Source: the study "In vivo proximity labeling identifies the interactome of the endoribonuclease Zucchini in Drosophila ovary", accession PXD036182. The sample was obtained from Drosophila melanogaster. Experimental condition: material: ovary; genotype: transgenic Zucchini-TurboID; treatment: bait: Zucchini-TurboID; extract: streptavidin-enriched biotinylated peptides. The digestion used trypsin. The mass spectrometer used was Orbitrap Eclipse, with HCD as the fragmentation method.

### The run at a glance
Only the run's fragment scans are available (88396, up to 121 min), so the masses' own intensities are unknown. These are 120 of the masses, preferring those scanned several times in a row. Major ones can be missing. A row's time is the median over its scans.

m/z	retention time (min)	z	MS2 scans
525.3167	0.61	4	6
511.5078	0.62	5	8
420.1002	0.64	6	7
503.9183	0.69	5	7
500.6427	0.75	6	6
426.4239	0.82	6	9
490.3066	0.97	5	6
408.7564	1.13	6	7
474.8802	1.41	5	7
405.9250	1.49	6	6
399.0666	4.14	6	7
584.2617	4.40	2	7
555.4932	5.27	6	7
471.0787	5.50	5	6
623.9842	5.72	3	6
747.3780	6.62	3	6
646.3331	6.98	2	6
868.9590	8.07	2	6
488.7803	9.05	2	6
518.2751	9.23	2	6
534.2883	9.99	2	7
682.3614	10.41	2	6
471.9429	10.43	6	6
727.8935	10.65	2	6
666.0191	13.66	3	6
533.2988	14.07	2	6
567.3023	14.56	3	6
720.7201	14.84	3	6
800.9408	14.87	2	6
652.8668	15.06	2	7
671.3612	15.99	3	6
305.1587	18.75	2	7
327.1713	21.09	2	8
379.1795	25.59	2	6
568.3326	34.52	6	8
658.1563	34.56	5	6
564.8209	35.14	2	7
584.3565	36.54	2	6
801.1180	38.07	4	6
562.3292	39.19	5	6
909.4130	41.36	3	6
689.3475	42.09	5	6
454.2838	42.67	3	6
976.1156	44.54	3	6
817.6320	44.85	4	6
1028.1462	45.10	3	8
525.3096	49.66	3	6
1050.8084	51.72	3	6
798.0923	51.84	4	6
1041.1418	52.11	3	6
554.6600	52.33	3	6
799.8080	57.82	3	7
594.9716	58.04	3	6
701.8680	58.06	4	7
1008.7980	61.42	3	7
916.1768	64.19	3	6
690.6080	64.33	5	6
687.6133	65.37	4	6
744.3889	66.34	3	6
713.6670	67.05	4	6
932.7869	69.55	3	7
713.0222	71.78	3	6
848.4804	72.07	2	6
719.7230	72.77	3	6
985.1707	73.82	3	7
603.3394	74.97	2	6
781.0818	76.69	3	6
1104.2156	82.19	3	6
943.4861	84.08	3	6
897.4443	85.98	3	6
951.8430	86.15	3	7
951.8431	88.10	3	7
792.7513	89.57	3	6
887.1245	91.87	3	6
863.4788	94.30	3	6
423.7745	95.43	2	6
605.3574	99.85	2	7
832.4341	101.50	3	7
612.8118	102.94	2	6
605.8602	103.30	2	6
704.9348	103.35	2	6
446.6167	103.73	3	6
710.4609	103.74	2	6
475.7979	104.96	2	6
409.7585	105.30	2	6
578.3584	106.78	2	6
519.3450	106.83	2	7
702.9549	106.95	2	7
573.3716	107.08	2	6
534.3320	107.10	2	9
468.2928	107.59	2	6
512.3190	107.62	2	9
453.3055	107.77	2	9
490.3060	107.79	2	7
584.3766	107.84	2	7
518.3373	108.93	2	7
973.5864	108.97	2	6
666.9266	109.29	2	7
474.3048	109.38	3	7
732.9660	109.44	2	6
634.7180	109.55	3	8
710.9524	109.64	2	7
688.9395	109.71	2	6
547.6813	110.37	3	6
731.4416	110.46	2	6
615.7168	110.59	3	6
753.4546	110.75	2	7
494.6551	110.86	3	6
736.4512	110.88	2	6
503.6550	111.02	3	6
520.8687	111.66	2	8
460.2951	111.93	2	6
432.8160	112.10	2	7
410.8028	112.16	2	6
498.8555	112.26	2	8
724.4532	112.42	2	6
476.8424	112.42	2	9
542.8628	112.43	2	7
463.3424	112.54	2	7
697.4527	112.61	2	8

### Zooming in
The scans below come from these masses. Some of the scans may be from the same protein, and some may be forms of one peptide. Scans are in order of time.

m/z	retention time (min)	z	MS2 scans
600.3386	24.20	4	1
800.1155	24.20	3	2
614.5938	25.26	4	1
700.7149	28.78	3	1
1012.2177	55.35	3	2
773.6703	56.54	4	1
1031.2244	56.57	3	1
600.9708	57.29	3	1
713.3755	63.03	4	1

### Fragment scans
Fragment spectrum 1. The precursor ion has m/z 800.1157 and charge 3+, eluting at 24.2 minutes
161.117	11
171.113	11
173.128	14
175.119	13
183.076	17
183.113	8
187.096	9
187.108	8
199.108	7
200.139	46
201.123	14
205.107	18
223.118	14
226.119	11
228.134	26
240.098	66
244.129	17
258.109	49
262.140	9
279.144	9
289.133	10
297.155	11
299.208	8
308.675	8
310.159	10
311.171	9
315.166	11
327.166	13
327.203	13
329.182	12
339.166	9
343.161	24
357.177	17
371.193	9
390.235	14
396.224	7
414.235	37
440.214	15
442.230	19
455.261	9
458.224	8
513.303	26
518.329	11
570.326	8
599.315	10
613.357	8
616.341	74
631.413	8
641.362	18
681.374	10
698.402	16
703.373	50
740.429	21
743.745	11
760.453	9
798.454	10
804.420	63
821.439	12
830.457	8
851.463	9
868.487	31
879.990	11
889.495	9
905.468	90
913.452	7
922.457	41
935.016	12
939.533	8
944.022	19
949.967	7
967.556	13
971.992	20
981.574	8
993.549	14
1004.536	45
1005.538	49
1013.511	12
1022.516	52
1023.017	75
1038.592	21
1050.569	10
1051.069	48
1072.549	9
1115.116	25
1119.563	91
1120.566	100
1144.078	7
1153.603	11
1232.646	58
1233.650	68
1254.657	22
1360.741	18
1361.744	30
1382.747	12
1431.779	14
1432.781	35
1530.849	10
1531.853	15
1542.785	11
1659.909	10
Fragment assignments: 175.12 = y1; 616.34 = y6; 308.68 = y6++; 703.37 = y7; 804.42 = y8; 905.47 = y9; 1004.54 = y10; 1119.56 = y11; 1232.65 = y12; 1360.74 = y13; 1431.78 = y14; 1530.85 = y15; 1050.57 = y20++; 171.11 = b2; 299.21 = b3; 414.24 = b4; 513.30 = b5; 641.36 = b6; 740.43 = b7; 868.49 = b8; 967.56 = b9; 1038.59 = b10; 599.32 = y6-NH3; 821.44 = y16-NH3++; 935.02 = y18-NH3++; 396.22 = b4-H2O; 199.11 = b4-NH3++; 851.46 = b8-NH3; 315.17 = AKD internal; 327.20 = VQV internal; 343.16 = DVQ internal; 442.23 = DVQV internal; 455.26 = VQVQ internal; 1005.54 = y10 iso1; 1120.57 = y11 iso1; 1233.65 = y12 iso1; 1361.74 = y13 iso1; 1531.85 = y15 iso1
Putative IDs: {"VAKDVQVQVAKIDVTTSPSLSGR": 0.99}
Protein: Thioredoxin-related transmembrane protein 1 (Dmel\CG5554, A0A0B4LHC9)

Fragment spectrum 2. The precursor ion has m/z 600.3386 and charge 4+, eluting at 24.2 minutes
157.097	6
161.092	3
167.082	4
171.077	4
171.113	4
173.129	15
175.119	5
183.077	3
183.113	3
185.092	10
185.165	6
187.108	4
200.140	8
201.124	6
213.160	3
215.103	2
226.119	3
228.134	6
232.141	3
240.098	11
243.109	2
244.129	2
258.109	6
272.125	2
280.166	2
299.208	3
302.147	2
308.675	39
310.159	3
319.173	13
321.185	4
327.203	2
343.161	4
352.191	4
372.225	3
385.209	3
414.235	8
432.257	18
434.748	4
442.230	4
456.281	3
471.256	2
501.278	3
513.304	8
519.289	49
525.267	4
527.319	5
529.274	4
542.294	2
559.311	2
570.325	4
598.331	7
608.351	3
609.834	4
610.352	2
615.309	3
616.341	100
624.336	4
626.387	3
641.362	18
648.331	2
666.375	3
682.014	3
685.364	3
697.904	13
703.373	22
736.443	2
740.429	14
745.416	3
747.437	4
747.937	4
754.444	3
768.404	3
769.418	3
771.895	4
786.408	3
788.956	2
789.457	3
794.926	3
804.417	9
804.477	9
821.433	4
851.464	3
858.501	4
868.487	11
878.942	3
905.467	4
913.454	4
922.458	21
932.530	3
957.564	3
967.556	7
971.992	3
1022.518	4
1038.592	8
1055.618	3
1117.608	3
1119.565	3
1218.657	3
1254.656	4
The same neutral mass as scan 1, at another charge and at about the same time. Recurring here: scan 1's b10, y1, y6, y6++, y7, y8, y9 and y11.
Fragment assignments: 175.12 = y1; 232.14 = y2; 319.17 = y3; 432.26 = y4; 519.29 = y5; 616.34 = y6; 308.68 = y6++; 703.37 = y7; 352.19 = y7++; 804.42 = y8; 905.47 = y9; 1119.57 = y11; 171.11 = b2; 299.21 = b3; 414.24 = b4; 513.30 = b5; 641.36 = b6; 321.19 = b6++; 740.43 = b7; 868.49 = b8; 434.75 = b8++; 967.56 = b9; 1038.59 = b10; 697.90 = b13++; 747.44 = b14++; 302.15 = y3-NH3; 501.28 = y5-H2O; 598.33 = y6-H2O; 685.36 = y7-H2O; 786.41 = y8-H2O; 624.34 = b6-NH3; 851.46 = b8-NH3; 788.96 = b15-H2O++; 789.46 = b15-NH3++; 157.10 = SP-CO internal; 167.08 = SP-H2O internal; 173.13 = VT-CO internal; 183.11 = VT-H2O internal; 185.09 = SP internal; 187.11 = DV-CO internal; 200.14 = AK internal; 201.12 = VT internal; 215.10 = DV internal; 228.13 = VQ internal; 244.13 = KD internal; 272.13 = SPS internal; 327.20 = VQV internal; 343.16 = DVQ internal; 385.21 = SPSL internal; 442.23 = DVQV internal; 456.28 = KIDV internal; 471.26 = KDVQ internal; 747.94 = b14++ iso1
Putative IDs: {"VAKDVQVQVAKIDVTTSPSLSGR": 0.99}
Protein: Thioredoxin-related transmembrane protein 1 (Dmel\CG5554, A0A0B4LHC9)
Further peaks fit a co-eluting peptide: VLEQLTGQQPVFSKAR, charge 3, m/z 601.00; its peaks: 213.16 = b2; 608.35 = y5; 804.48 = y7; 932.53 = y8; 1117.61 = y10; 1218.66 = y11

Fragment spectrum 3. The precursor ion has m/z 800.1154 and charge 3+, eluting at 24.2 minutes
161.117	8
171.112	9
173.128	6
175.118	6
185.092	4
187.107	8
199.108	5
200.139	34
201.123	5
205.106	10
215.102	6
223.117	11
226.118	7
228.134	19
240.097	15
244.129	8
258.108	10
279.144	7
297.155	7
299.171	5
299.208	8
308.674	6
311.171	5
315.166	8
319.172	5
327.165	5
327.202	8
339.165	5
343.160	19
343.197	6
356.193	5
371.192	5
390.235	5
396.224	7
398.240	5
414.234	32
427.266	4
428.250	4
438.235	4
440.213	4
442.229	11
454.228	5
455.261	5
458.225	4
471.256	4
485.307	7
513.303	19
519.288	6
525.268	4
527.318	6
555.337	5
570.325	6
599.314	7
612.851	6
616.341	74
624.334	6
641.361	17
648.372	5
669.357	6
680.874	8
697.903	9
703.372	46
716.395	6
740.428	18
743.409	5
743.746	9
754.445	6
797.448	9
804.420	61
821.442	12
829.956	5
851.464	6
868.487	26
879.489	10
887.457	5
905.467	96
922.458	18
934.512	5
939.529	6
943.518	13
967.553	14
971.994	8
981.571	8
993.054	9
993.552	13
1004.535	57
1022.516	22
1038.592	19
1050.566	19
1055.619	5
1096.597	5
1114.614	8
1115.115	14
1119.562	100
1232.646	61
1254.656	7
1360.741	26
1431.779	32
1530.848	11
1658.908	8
Same precursor as scan 1 and at about the same time. Shared peaks include that scan's y9, y10, y11, y12, y13, y14, y15 and y20++.
Fragment assignments: 175.12 = y1; 319.17 = y3; 519.29 = y5; 616.34 = y6; 308.67 = y6++; 703.37 = y7; 804.42 = y8; 905.47 = y9; 1004.54 = y10; 1119.56 = y11; 1232.65 = y12; 1360.74 = y13; 680.87 = y13++; 1431.78 = y14; 716.40 = y14++; 1530.85 = y15; 1658.91 = y16; 829.96 = y16++; 879.49 = y17++; 943.52 = y18++; 993.05 = y19++; 1050.57 = y20++; 1114.61 = y21++; 743.41 = y21+++; 171.11 = b2; 299.21 = b3; 414.23 = b4; 513.30 = b5; 641.36 = b6; 740.43 = b7; 868.49 = b8; 967.55 = b9; 1038.59 = b10; 697.90 = b13++; 599.31 = y6-NH3; 887.46 = y9-H2O; 821.44 = y16-NH3++; 934.51 = y18-H2O++; 396.22 = b4-H2O; 199.11 = b4-NH3++; 624.33 = b6-NH3; 851.46 = b8-NH3; 485.31 = a5; 173.13 = VT-CO internal; 185.09 = SP internal; 187.11 = DV-CO internal; 200.14 = AK internal; 201.12 = VT internal; 215.10 = DV internal; 228.13 = VQ internal; 244.13 = KD internal; 299.17 = QVA internal; 315.17 = AKD internal; 327.20 = VQV internal; 343.16 = DVQ internal; 343.20 = KDV internal; 356.19 = QVQ internal; 398.24 = VQVA internal; 427.27 = QVAK internal; 428.25 = AKID internal; 442.23 = DVQV internal; 455.26 = VQVQ internal; 471.26 = KDVQ internal; 743.75 = y21+++ iso1; 993.55 = y19++ iso1; 1115.12 = y21++ iso1
Putative IDs: {"VAKDVQVQVAKIDVTTSPSLSGR": 0.99}
Protein: Thioredoxin-related transmembrane protein 1 (Dmel\CG5554, A0A0B4LHC9)

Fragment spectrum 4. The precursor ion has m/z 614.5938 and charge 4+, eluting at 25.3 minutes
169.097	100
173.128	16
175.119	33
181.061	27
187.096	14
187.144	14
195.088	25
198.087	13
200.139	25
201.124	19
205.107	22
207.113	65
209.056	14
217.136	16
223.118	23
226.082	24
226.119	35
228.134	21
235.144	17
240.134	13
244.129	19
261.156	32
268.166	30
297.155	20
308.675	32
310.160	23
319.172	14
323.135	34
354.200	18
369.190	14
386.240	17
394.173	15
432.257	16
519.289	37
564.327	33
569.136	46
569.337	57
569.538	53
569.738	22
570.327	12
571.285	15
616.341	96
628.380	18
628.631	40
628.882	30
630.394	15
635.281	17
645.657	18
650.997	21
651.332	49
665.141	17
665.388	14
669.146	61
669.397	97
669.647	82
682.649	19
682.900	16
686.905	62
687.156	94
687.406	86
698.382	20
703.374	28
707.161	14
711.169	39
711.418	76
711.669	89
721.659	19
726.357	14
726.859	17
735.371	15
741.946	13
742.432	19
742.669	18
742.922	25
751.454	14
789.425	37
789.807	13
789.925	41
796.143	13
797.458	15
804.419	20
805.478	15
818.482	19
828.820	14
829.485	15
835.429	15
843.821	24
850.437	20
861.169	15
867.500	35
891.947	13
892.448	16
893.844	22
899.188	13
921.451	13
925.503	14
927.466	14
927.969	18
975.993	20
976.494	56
Fragment assignments: 175.12 = y1; 319.17 = y3; 432.26 = y4; 519.29 = y5; 616.34 = y6; 308.68 = y6++; 703.37 = y7; 804.42 = y8; 228.13 = b2; 570.33 = b5; 698.38 = b6; 797.46 = b7; 925.50 = b8; 200.14 = a2
Putative IDs: {"[Carbamidomethyl]-VAKDVQVQVAKIDVTTSPSLSGR": 0.35, "something else": 0.65}
Protein: Thioredoxin-related transmembrane protein 1 (Dmel\CG5554, A0A0B4LHC9), if the peptide is right

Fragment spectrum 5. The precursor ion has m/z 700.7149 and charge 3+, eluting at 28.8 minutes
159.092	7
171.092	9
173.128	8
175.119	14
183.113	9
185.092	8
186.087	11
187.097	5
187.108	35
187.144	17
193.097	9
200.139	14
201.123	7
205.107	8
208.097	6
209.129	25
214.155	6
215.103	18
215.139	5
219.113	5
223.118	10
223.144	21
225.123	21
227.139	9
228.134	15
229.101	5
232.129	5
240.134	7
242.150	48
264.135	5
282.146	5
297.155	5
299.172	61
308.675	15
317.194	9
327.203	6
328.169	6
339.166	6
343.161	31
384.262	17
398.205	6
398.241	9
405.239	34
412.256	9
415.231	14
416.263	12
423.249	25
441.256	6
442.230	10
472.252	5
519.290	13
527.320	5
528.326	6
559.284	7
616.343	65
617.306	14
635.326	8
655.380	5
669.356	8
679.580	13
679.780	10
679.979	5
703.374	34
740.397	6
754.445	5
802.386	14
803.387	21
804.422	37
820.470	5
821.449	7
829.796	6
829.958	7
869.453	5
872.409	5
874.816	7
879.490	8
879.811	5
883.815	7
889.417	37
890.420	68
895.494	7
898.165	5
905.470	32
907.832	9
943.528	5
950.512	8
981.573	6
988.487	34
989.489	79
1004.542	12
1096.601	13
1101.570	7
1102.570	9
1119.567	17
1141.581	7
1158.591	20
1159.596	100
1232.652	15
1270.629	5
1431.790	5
Compared with scan 3, the neutral mass is about 298.20 Da lighter. The peaks in common include that scan's y9, y10, y11, y12, y14, y16++, y17++ and y18++. Shifted by that mass: that scan's b5 to 215.10 (b2 here), b6 to 343.16 (b3 here), b7 to 442.23 (b4 here), b9 to 669.36 (b6 here), b10 to 740.40 (b7 here).
Fragment assignments: 175.12 = y1; 519.29 = y5; 616.34 = y6; 308.68 = y6++; 703.37 = y7; 804.42 = y8; 905.47 = y9; 1004.54 = y10; 1119.57 = y11; 1232.65 = y12; 1431.79 = y14; 829.96 = y16++; 879.49 = y17++; 943.53 = y18++; 215.10 = b2; 343.16 = b3; 442.23 = b4; 669.36 = b6; 740.40 = b7; 981.57 = b9; 1096.60 = b10; 415.23 = y4-NH3; 821.45 = y16-NH3++; 187.11 = a2; 299.17 = QVA internal; 327.20 = VQV internal; 398.24 = VQVA internal
Putative IDs: {"DVQVQVAKIDVTTSPSLSGR": 0.99}
Protein: Thioredoxin-related transmembrane protein 1 (Dmel\CG5554, A0A0B4LHC9)

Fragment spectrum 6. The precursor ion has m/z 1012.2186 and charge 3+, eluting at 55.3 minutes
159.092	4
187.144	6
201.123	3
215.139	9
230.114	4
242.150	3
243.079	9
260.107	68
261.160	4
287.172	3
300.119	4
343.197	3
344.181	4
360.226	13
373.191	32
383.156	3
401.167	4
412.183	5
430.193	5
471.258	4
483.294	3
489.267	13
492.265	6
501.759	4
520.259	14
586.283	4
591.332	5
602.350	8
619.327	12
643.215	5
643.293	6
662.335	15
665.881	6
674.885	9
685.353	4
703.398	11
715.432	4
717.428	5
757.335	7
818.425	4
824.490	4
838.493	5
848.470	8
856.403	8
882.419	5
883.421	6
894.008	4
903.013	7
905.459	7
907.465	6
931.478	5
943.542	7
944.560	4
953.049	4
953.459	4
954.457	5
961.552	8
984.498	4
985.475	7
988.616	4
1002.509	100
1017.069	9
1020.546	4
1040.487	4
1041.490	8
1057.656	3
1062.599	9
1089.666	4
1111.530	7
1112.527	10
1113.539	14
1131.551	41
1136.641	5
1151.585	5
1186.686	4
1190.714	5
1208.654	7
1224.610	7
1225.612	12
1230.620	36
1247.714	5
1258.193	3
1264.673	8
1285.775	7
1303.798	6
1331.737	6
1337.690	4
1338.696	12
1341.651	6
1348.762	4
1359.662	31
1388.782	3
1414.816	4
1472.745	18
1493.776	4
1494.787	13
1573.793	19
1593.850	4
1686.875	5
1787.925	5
Fragment assignments: 360.23 = y3; 489.27 = y4; 602.35 = y5; 703.40 = y6; 818.43 = y7; 905.46 = y8; 1002.51 = y9; 501.76 = y9++; 1131.55 = y10; 1230.62 = y11; 1359.66 = y12; 1472.75 = y13; 1573.79 = y14; 1686.88 = y15; 1787.93 = y16; 1208.65 = y22++; 1258.19 = y23++; 1331.74 = y24++; 260.11 = b2; 373.19 = b3; 520.26 = b4; 619.33 = b5; 848.47 = b7; 961.55 = b8; 1062.60 = b9; 1247.71 = b11; 1348.76 = b12; 674.89 = b12++; 838.49 = b15++; 903.01 = b16++; 1017.07 = b18++; 343.20 = y3-NH3; 471.26 = y4-H2O; 984.50 = y9-H2O; 985.48 = y9-NH3; 1113.54 = y10-H2O; 1341.65 = y12-H2O; 243.08 = b2-NH3; 943.54 = b8-H2O; 665.88 = b12-H2O++; 894.01 = b16-H2O++; 492.27 = a4; 591.33 = a5; 187.14 = TL-CO internal; 215.14 = TL internal; 242.15 = QI internal; 261.16 = IF internal; 287.17 = TGK internal; 300.12 = PSD internal; 344.18 = TLE internal; 401.17 = PSDT internal; 643.29 = PSDTIE internal
Putative IDs: {"MQIFVKTLTGKTITLEVEPSDTIENVK": 0.99}
Protein: Ubiquitin-ribosomal protein eL40 fusion protein (RpL40, P18101) (or a close relative)

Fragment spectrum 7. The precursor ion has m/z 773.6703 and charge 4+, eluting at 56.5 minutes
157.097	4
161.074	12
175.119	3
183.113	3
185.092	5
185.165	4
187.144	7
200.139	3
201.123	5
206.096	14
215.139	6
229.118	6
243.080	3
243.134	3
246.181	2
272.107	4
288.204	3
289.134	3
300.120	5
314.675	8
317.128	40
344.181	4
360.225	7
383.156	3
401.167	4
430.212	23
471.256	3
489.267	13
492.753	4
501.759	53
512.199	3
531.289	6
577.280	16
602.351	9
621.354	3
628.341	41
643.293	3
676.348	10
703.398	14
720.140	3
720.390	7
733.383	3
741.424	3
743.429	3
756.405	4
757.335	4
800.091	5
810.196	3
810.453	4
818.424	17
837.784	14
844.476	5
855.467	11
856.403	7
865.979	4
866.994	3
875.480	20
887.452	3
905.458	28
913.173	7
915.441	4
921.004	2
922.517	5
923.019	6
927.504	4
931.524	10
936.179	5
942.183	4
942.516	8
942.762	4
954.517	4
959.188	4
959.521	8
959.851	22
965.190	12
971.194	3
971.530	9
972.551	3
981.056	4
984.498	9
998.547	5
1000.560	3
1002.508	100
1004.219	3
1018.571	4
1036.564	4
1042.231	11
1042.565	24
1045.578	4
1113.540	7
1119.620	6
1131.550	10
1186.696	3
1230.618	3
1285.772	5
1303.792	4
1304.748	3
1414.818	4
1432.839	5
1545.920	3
Against scan 6, this peptide measures about 57.02 Da heavier. Recurring here: that scan's y5, y6, y7, y8, y9, y9++, y10 and y11. Moved by the same mass: scan 6's b2 to 317.13, b3 to 430.21, b4 to 577.28, b5 to 676.35, b8 to 1018.57.
Fragment assignments: 246.18 = y2; 360.23 = y3; 489.27 = y4; 602.35 = y5; 703.40 = y6; 818.42 = y7; 905.46 = y8; 1002.51 = y9; 501.76 = y9++; 1131.55 = y10; 1230.62 = y11; 317.13 = b2; 430.21 = b3; 577.28 = b4; 676.35 = b5; 1018.57 = b8; 1119.62 = b9; 1304.75 = b11; 931.52 = b16++; 621.35 = b16+++; 981.06 = b17++; 1045.58 = b18++; 471.26 = y4-H2O; 887.45 = y8-H2O; 984.50 = y9-H2O; 492.75 = y9-H2O++; 1113.54 = y10-H2O; 1000.56 = b8-H2O; 922.52 = b16-H2O++; 923.02 = b16-NH3++; 972.55 = b17-NH3++; 161.07 = a1; 289.13 = a2; 157.10 = PS-CO internal; 185.09 = PS internal; 187.14 = TL-CO internal; 201.12 = EV-CO internal; 215.14 = TL internal; 229.12 = EV internal; 243.13 = LE internal; 300.12 = PSD internal; 344.18 = TLE internal; 401.17 = PSDT internal; 643.29 = PSDTIE internal
Putative IDs: {"[Carbamidomethyl]-MQIFVKTLTGKTITLEVEPSDTIENVK": 0.75, "something else": 0.25}
Protein: Ubiquitin-ribosomal protein eL40 fusion protein (RpL40, P18101) (or a close relative), if the peptide is right

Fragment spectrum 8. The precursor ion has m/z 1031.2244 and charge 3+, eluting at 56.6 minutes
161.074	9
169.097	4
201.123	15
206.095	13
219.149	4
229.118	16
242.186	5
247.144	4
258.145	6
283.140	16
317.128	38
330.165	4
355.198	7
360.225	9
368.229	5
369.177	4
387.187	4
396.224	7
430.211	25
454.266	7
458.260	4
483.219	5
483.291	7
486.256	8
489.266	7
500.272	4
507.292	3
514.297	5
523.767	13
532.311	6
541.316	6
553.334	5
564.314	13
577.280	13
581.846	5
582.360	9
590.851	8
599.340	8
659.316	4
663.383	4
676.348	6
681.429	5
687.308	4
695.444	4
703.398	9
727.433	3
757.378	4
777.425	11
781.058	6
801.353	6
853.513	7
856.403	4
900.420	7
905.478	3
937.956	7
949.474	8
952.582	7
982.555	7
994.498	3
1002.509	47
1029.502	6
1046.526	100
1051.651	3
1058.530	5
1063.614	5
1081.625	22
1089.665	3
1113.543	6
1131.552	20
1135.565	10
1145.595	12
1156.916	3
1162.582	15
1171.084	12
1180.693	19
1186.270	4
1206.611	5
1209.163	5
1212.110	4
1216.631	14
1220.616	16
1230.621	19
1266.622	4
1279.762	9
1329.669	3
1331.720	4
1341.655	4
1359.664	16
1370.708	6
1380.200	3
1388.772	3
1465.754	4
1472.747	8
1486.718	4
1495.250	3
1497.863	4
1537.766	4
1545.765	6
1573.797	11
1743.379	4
Compared with scan 6, this peptide measures about 57.02 Da heavier. The peaks in common include scan 6's y6, y9, y10, y11, y12, y13, y14 and y24++. Moved by the same mass: that scan's b2 to 317.13, b3 to 430.21, b4 to 577.28, b5 to 676.35.
Fragment assignments: 360.23 = y3; 489.27 = y4; 703.40 = y6; 1002.51 = y9; 1131.55 = y10; 1230.62 = y11; 1359.66 = y12; 1472.75 = y13; 1573.80 = y14; 1331.72 = y24++; 317.13 = b2; 430.21 = b3; 577.28 = b4; 676.35 = b5; 1113.54 = y10-H2O; 1341.66 = y12-H2O; 659.32 = b5-NH3; 161.07 = a1; 330.17 = DTI internal
Putative IDs: {"[Carbamidomethyl]-MQIFVKTLTGKTITLEVEPSDTIENVK": 0.70, "M[Carbamidomethyl]QIFVKTLTGKTITLEVEPSDTIENVK": 0.05, "something else": 0.25}
Protein: Ubiquitin-ribosomal protein eL40 fusion protein (RpL40, P18101) (or a close relative), if the peptide is right

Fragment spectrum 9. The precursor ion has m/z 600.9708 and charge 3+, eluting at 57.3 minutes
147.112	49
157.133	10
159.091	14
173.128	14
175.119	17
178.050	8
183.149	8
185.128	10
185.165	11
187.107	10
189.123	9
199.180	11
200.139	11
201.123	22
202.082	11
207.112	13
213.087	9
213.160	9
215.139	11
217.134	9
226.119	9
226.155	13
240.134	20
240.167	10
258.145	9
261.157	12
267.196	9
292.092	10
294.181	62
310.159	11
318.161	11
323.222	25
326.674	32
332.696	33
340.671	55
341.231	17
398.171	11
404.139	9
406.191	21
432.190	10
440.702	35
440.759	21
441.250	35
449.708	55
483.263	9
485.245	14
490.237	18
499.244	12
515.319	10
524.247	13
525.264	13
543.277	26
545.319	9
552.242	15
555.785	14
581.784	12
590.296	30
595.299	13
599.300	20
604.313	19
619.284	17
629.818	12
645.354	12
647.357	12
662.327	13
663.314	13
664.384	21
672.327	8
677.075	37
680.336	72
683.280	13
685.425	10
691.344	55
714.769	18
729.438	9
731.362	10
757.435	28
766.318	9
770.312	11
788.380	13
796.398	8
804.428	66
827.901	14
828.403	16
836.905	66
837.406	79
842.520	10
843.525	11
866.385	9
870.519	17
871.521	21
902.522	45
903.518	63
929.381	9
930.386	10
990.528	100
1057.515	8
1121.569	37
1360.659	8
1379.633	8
Fragment assignments: 147.11 = y1; 294.18 = y2; 441.25 = y3; 604.31 = y4; 691.34 = y5; 804.43 = y6; 990.53 = y8; 1121.57 = y9; 629.82 = y10++; 788.38 = y13++; 836.91 = y14++; 226.16 = b2; 543.28 = b5; 680.34 = b6; 340.67 = b6++; 406.19 = b7++; 449.71 = b8++; 499.24 = b9++; 555.79 = b10++; 599.30 = b11++; 1360.66 = b12; 827.90 = b14++; 525.26 = b5-H2O; 662.33 = b6-H2O; 663.31 = b6-NH3; 440.70 = b8-H2O++; 490.24 = b9-H2O++; 590.30 = b11-H2O++; 595.30 = precursor-NH3+++; 173.13 = LS-CO internal; 185.17 = VL-CO internal; 187.11 = SV internal; 201.12 = LS internal; 213.09 = PD internal; 213.16 = VL internal; 398.17 = SYF internal; 552.24 = PDTTH internal; 683.28 = PDTTHM internal; 828.40 = b14++ iso1; 837.41 = y14++ iso1
Putative IDs: {"KPDTTHMSVLSYFFK": 0.99}
Protein: Thioredoxin-related transmembrane protein 1 (Dmel\CG5554, A0A0B4LHC9)

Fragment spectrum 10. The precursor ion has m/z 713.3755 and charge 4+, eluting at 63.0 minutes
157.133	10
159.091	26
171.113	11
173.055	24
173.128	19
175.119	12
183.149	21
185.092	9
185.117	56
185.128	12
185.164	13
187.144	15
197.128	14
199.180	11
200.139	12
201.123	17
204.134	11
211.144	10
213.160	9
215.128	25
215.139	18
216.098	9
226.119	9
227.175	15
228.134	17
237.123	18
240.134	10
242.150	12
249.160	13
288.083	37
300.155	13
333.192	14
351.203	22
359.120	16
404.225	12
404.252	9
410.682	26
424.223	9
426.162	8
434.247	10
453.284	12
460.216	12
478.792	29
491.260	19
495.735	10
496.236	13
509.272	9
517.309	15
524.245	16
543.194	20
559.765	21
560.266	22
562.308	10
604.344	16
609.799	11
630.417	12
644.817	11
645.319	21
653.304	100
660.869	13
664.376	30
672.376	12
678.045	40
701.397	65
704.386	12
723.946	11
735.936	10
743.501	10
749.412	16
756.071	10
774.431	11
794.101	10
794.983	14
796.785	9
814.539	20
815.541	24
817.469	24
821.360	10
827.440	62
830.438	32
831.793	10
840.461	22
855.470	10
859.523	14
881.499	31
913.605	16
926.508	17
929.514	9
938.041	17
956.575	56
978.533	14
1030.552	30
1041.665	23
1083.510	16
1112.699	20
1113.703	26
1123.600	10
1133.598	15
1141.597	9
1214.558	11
Fragment assignments: 333.19 = y2; 404.23 = y3; 491.26 = y4; 604.34 = y5; 701.40 = y6; 351.20 = y6++; 830.44 = y7; 1030.55 = y9; 978.53 = y16++; 1133.60 = y18++; 756.07 = y18+++; 173.06 = b2; 288.08 = b3; 359.12 = b4; 1141.60 = y10-NH3; 300.16 = DAL internal; 424.22 = LYF internal; 159.09 = immonium W
Putative IDs: {"DGDALLYFVKKQQWQSIEPLSAWK": 0.99}
Protein: Thioredoxin-related transmembrane protein 1 (Dmel\CG5554, A0A0B4LHC9)

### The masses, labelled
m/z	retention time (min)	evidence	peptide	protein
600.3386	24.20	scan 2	VAKDVQVQVAKIDVTTSPSLSGR	Thioredoxin-related transmembrane protein 1 (A0A0B4LHC9)
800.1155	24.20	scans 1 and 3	VAKDVQVQVAKIDVTTSPSLSGR	Thioredoxin-related transmembrane protein 1 (A0A0B4LHC9)
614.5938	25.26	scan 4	[Carbamidomethyl]-VAKDVQVQVAKIDVTTSPSLSGR (only a guess)	Thioredoxin-related transmembrane protein 1 (A0A0B4LHC9), if the peptide is right
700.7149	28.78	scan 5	DVQVQVAKIDVTTSPSLSGR	Thioredoxin-related transmembrane protein 1 (A0A0B4LHC9)
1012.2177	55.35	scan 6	MQIFVKTLTGKTITLEVEPSDTIENVK	RpL40 (or a close relative)
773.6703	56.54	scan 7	[Carbamidomethyl]-MQIFVKTLTGKTITLEVEPSDTIENVK (uncertain)	RpL40 (or a close relative), if the peptide is right
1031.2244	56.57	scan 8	[Carbamidomethyl]-MQIFVKTLTGKTITLEVEPSDTIENVK (uncertain)	RpL40 (or a close relative), if the peptide is right
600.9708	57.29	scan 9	KPDTTHMSVLSYFFK	Thioredoxin-related transmembrane protein 1 (A0A0B4LHC9)
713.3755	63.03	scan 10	DGDALLYFVKKQQWQSIEPLSAWK	Thioredoxin-related transmembrane protein 1 (A0A0B4LHC9)

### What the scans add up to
- Scans 1, 2, 3, 5, 9 and 10: 4 peptides of Thioredoxin-related transmembrane protein 1 (Dmel\CG5554, A0A0B4LHC9). These scans cover residues 79-101 and 126-164 of its 330 residues. Scan 4 may belong here too.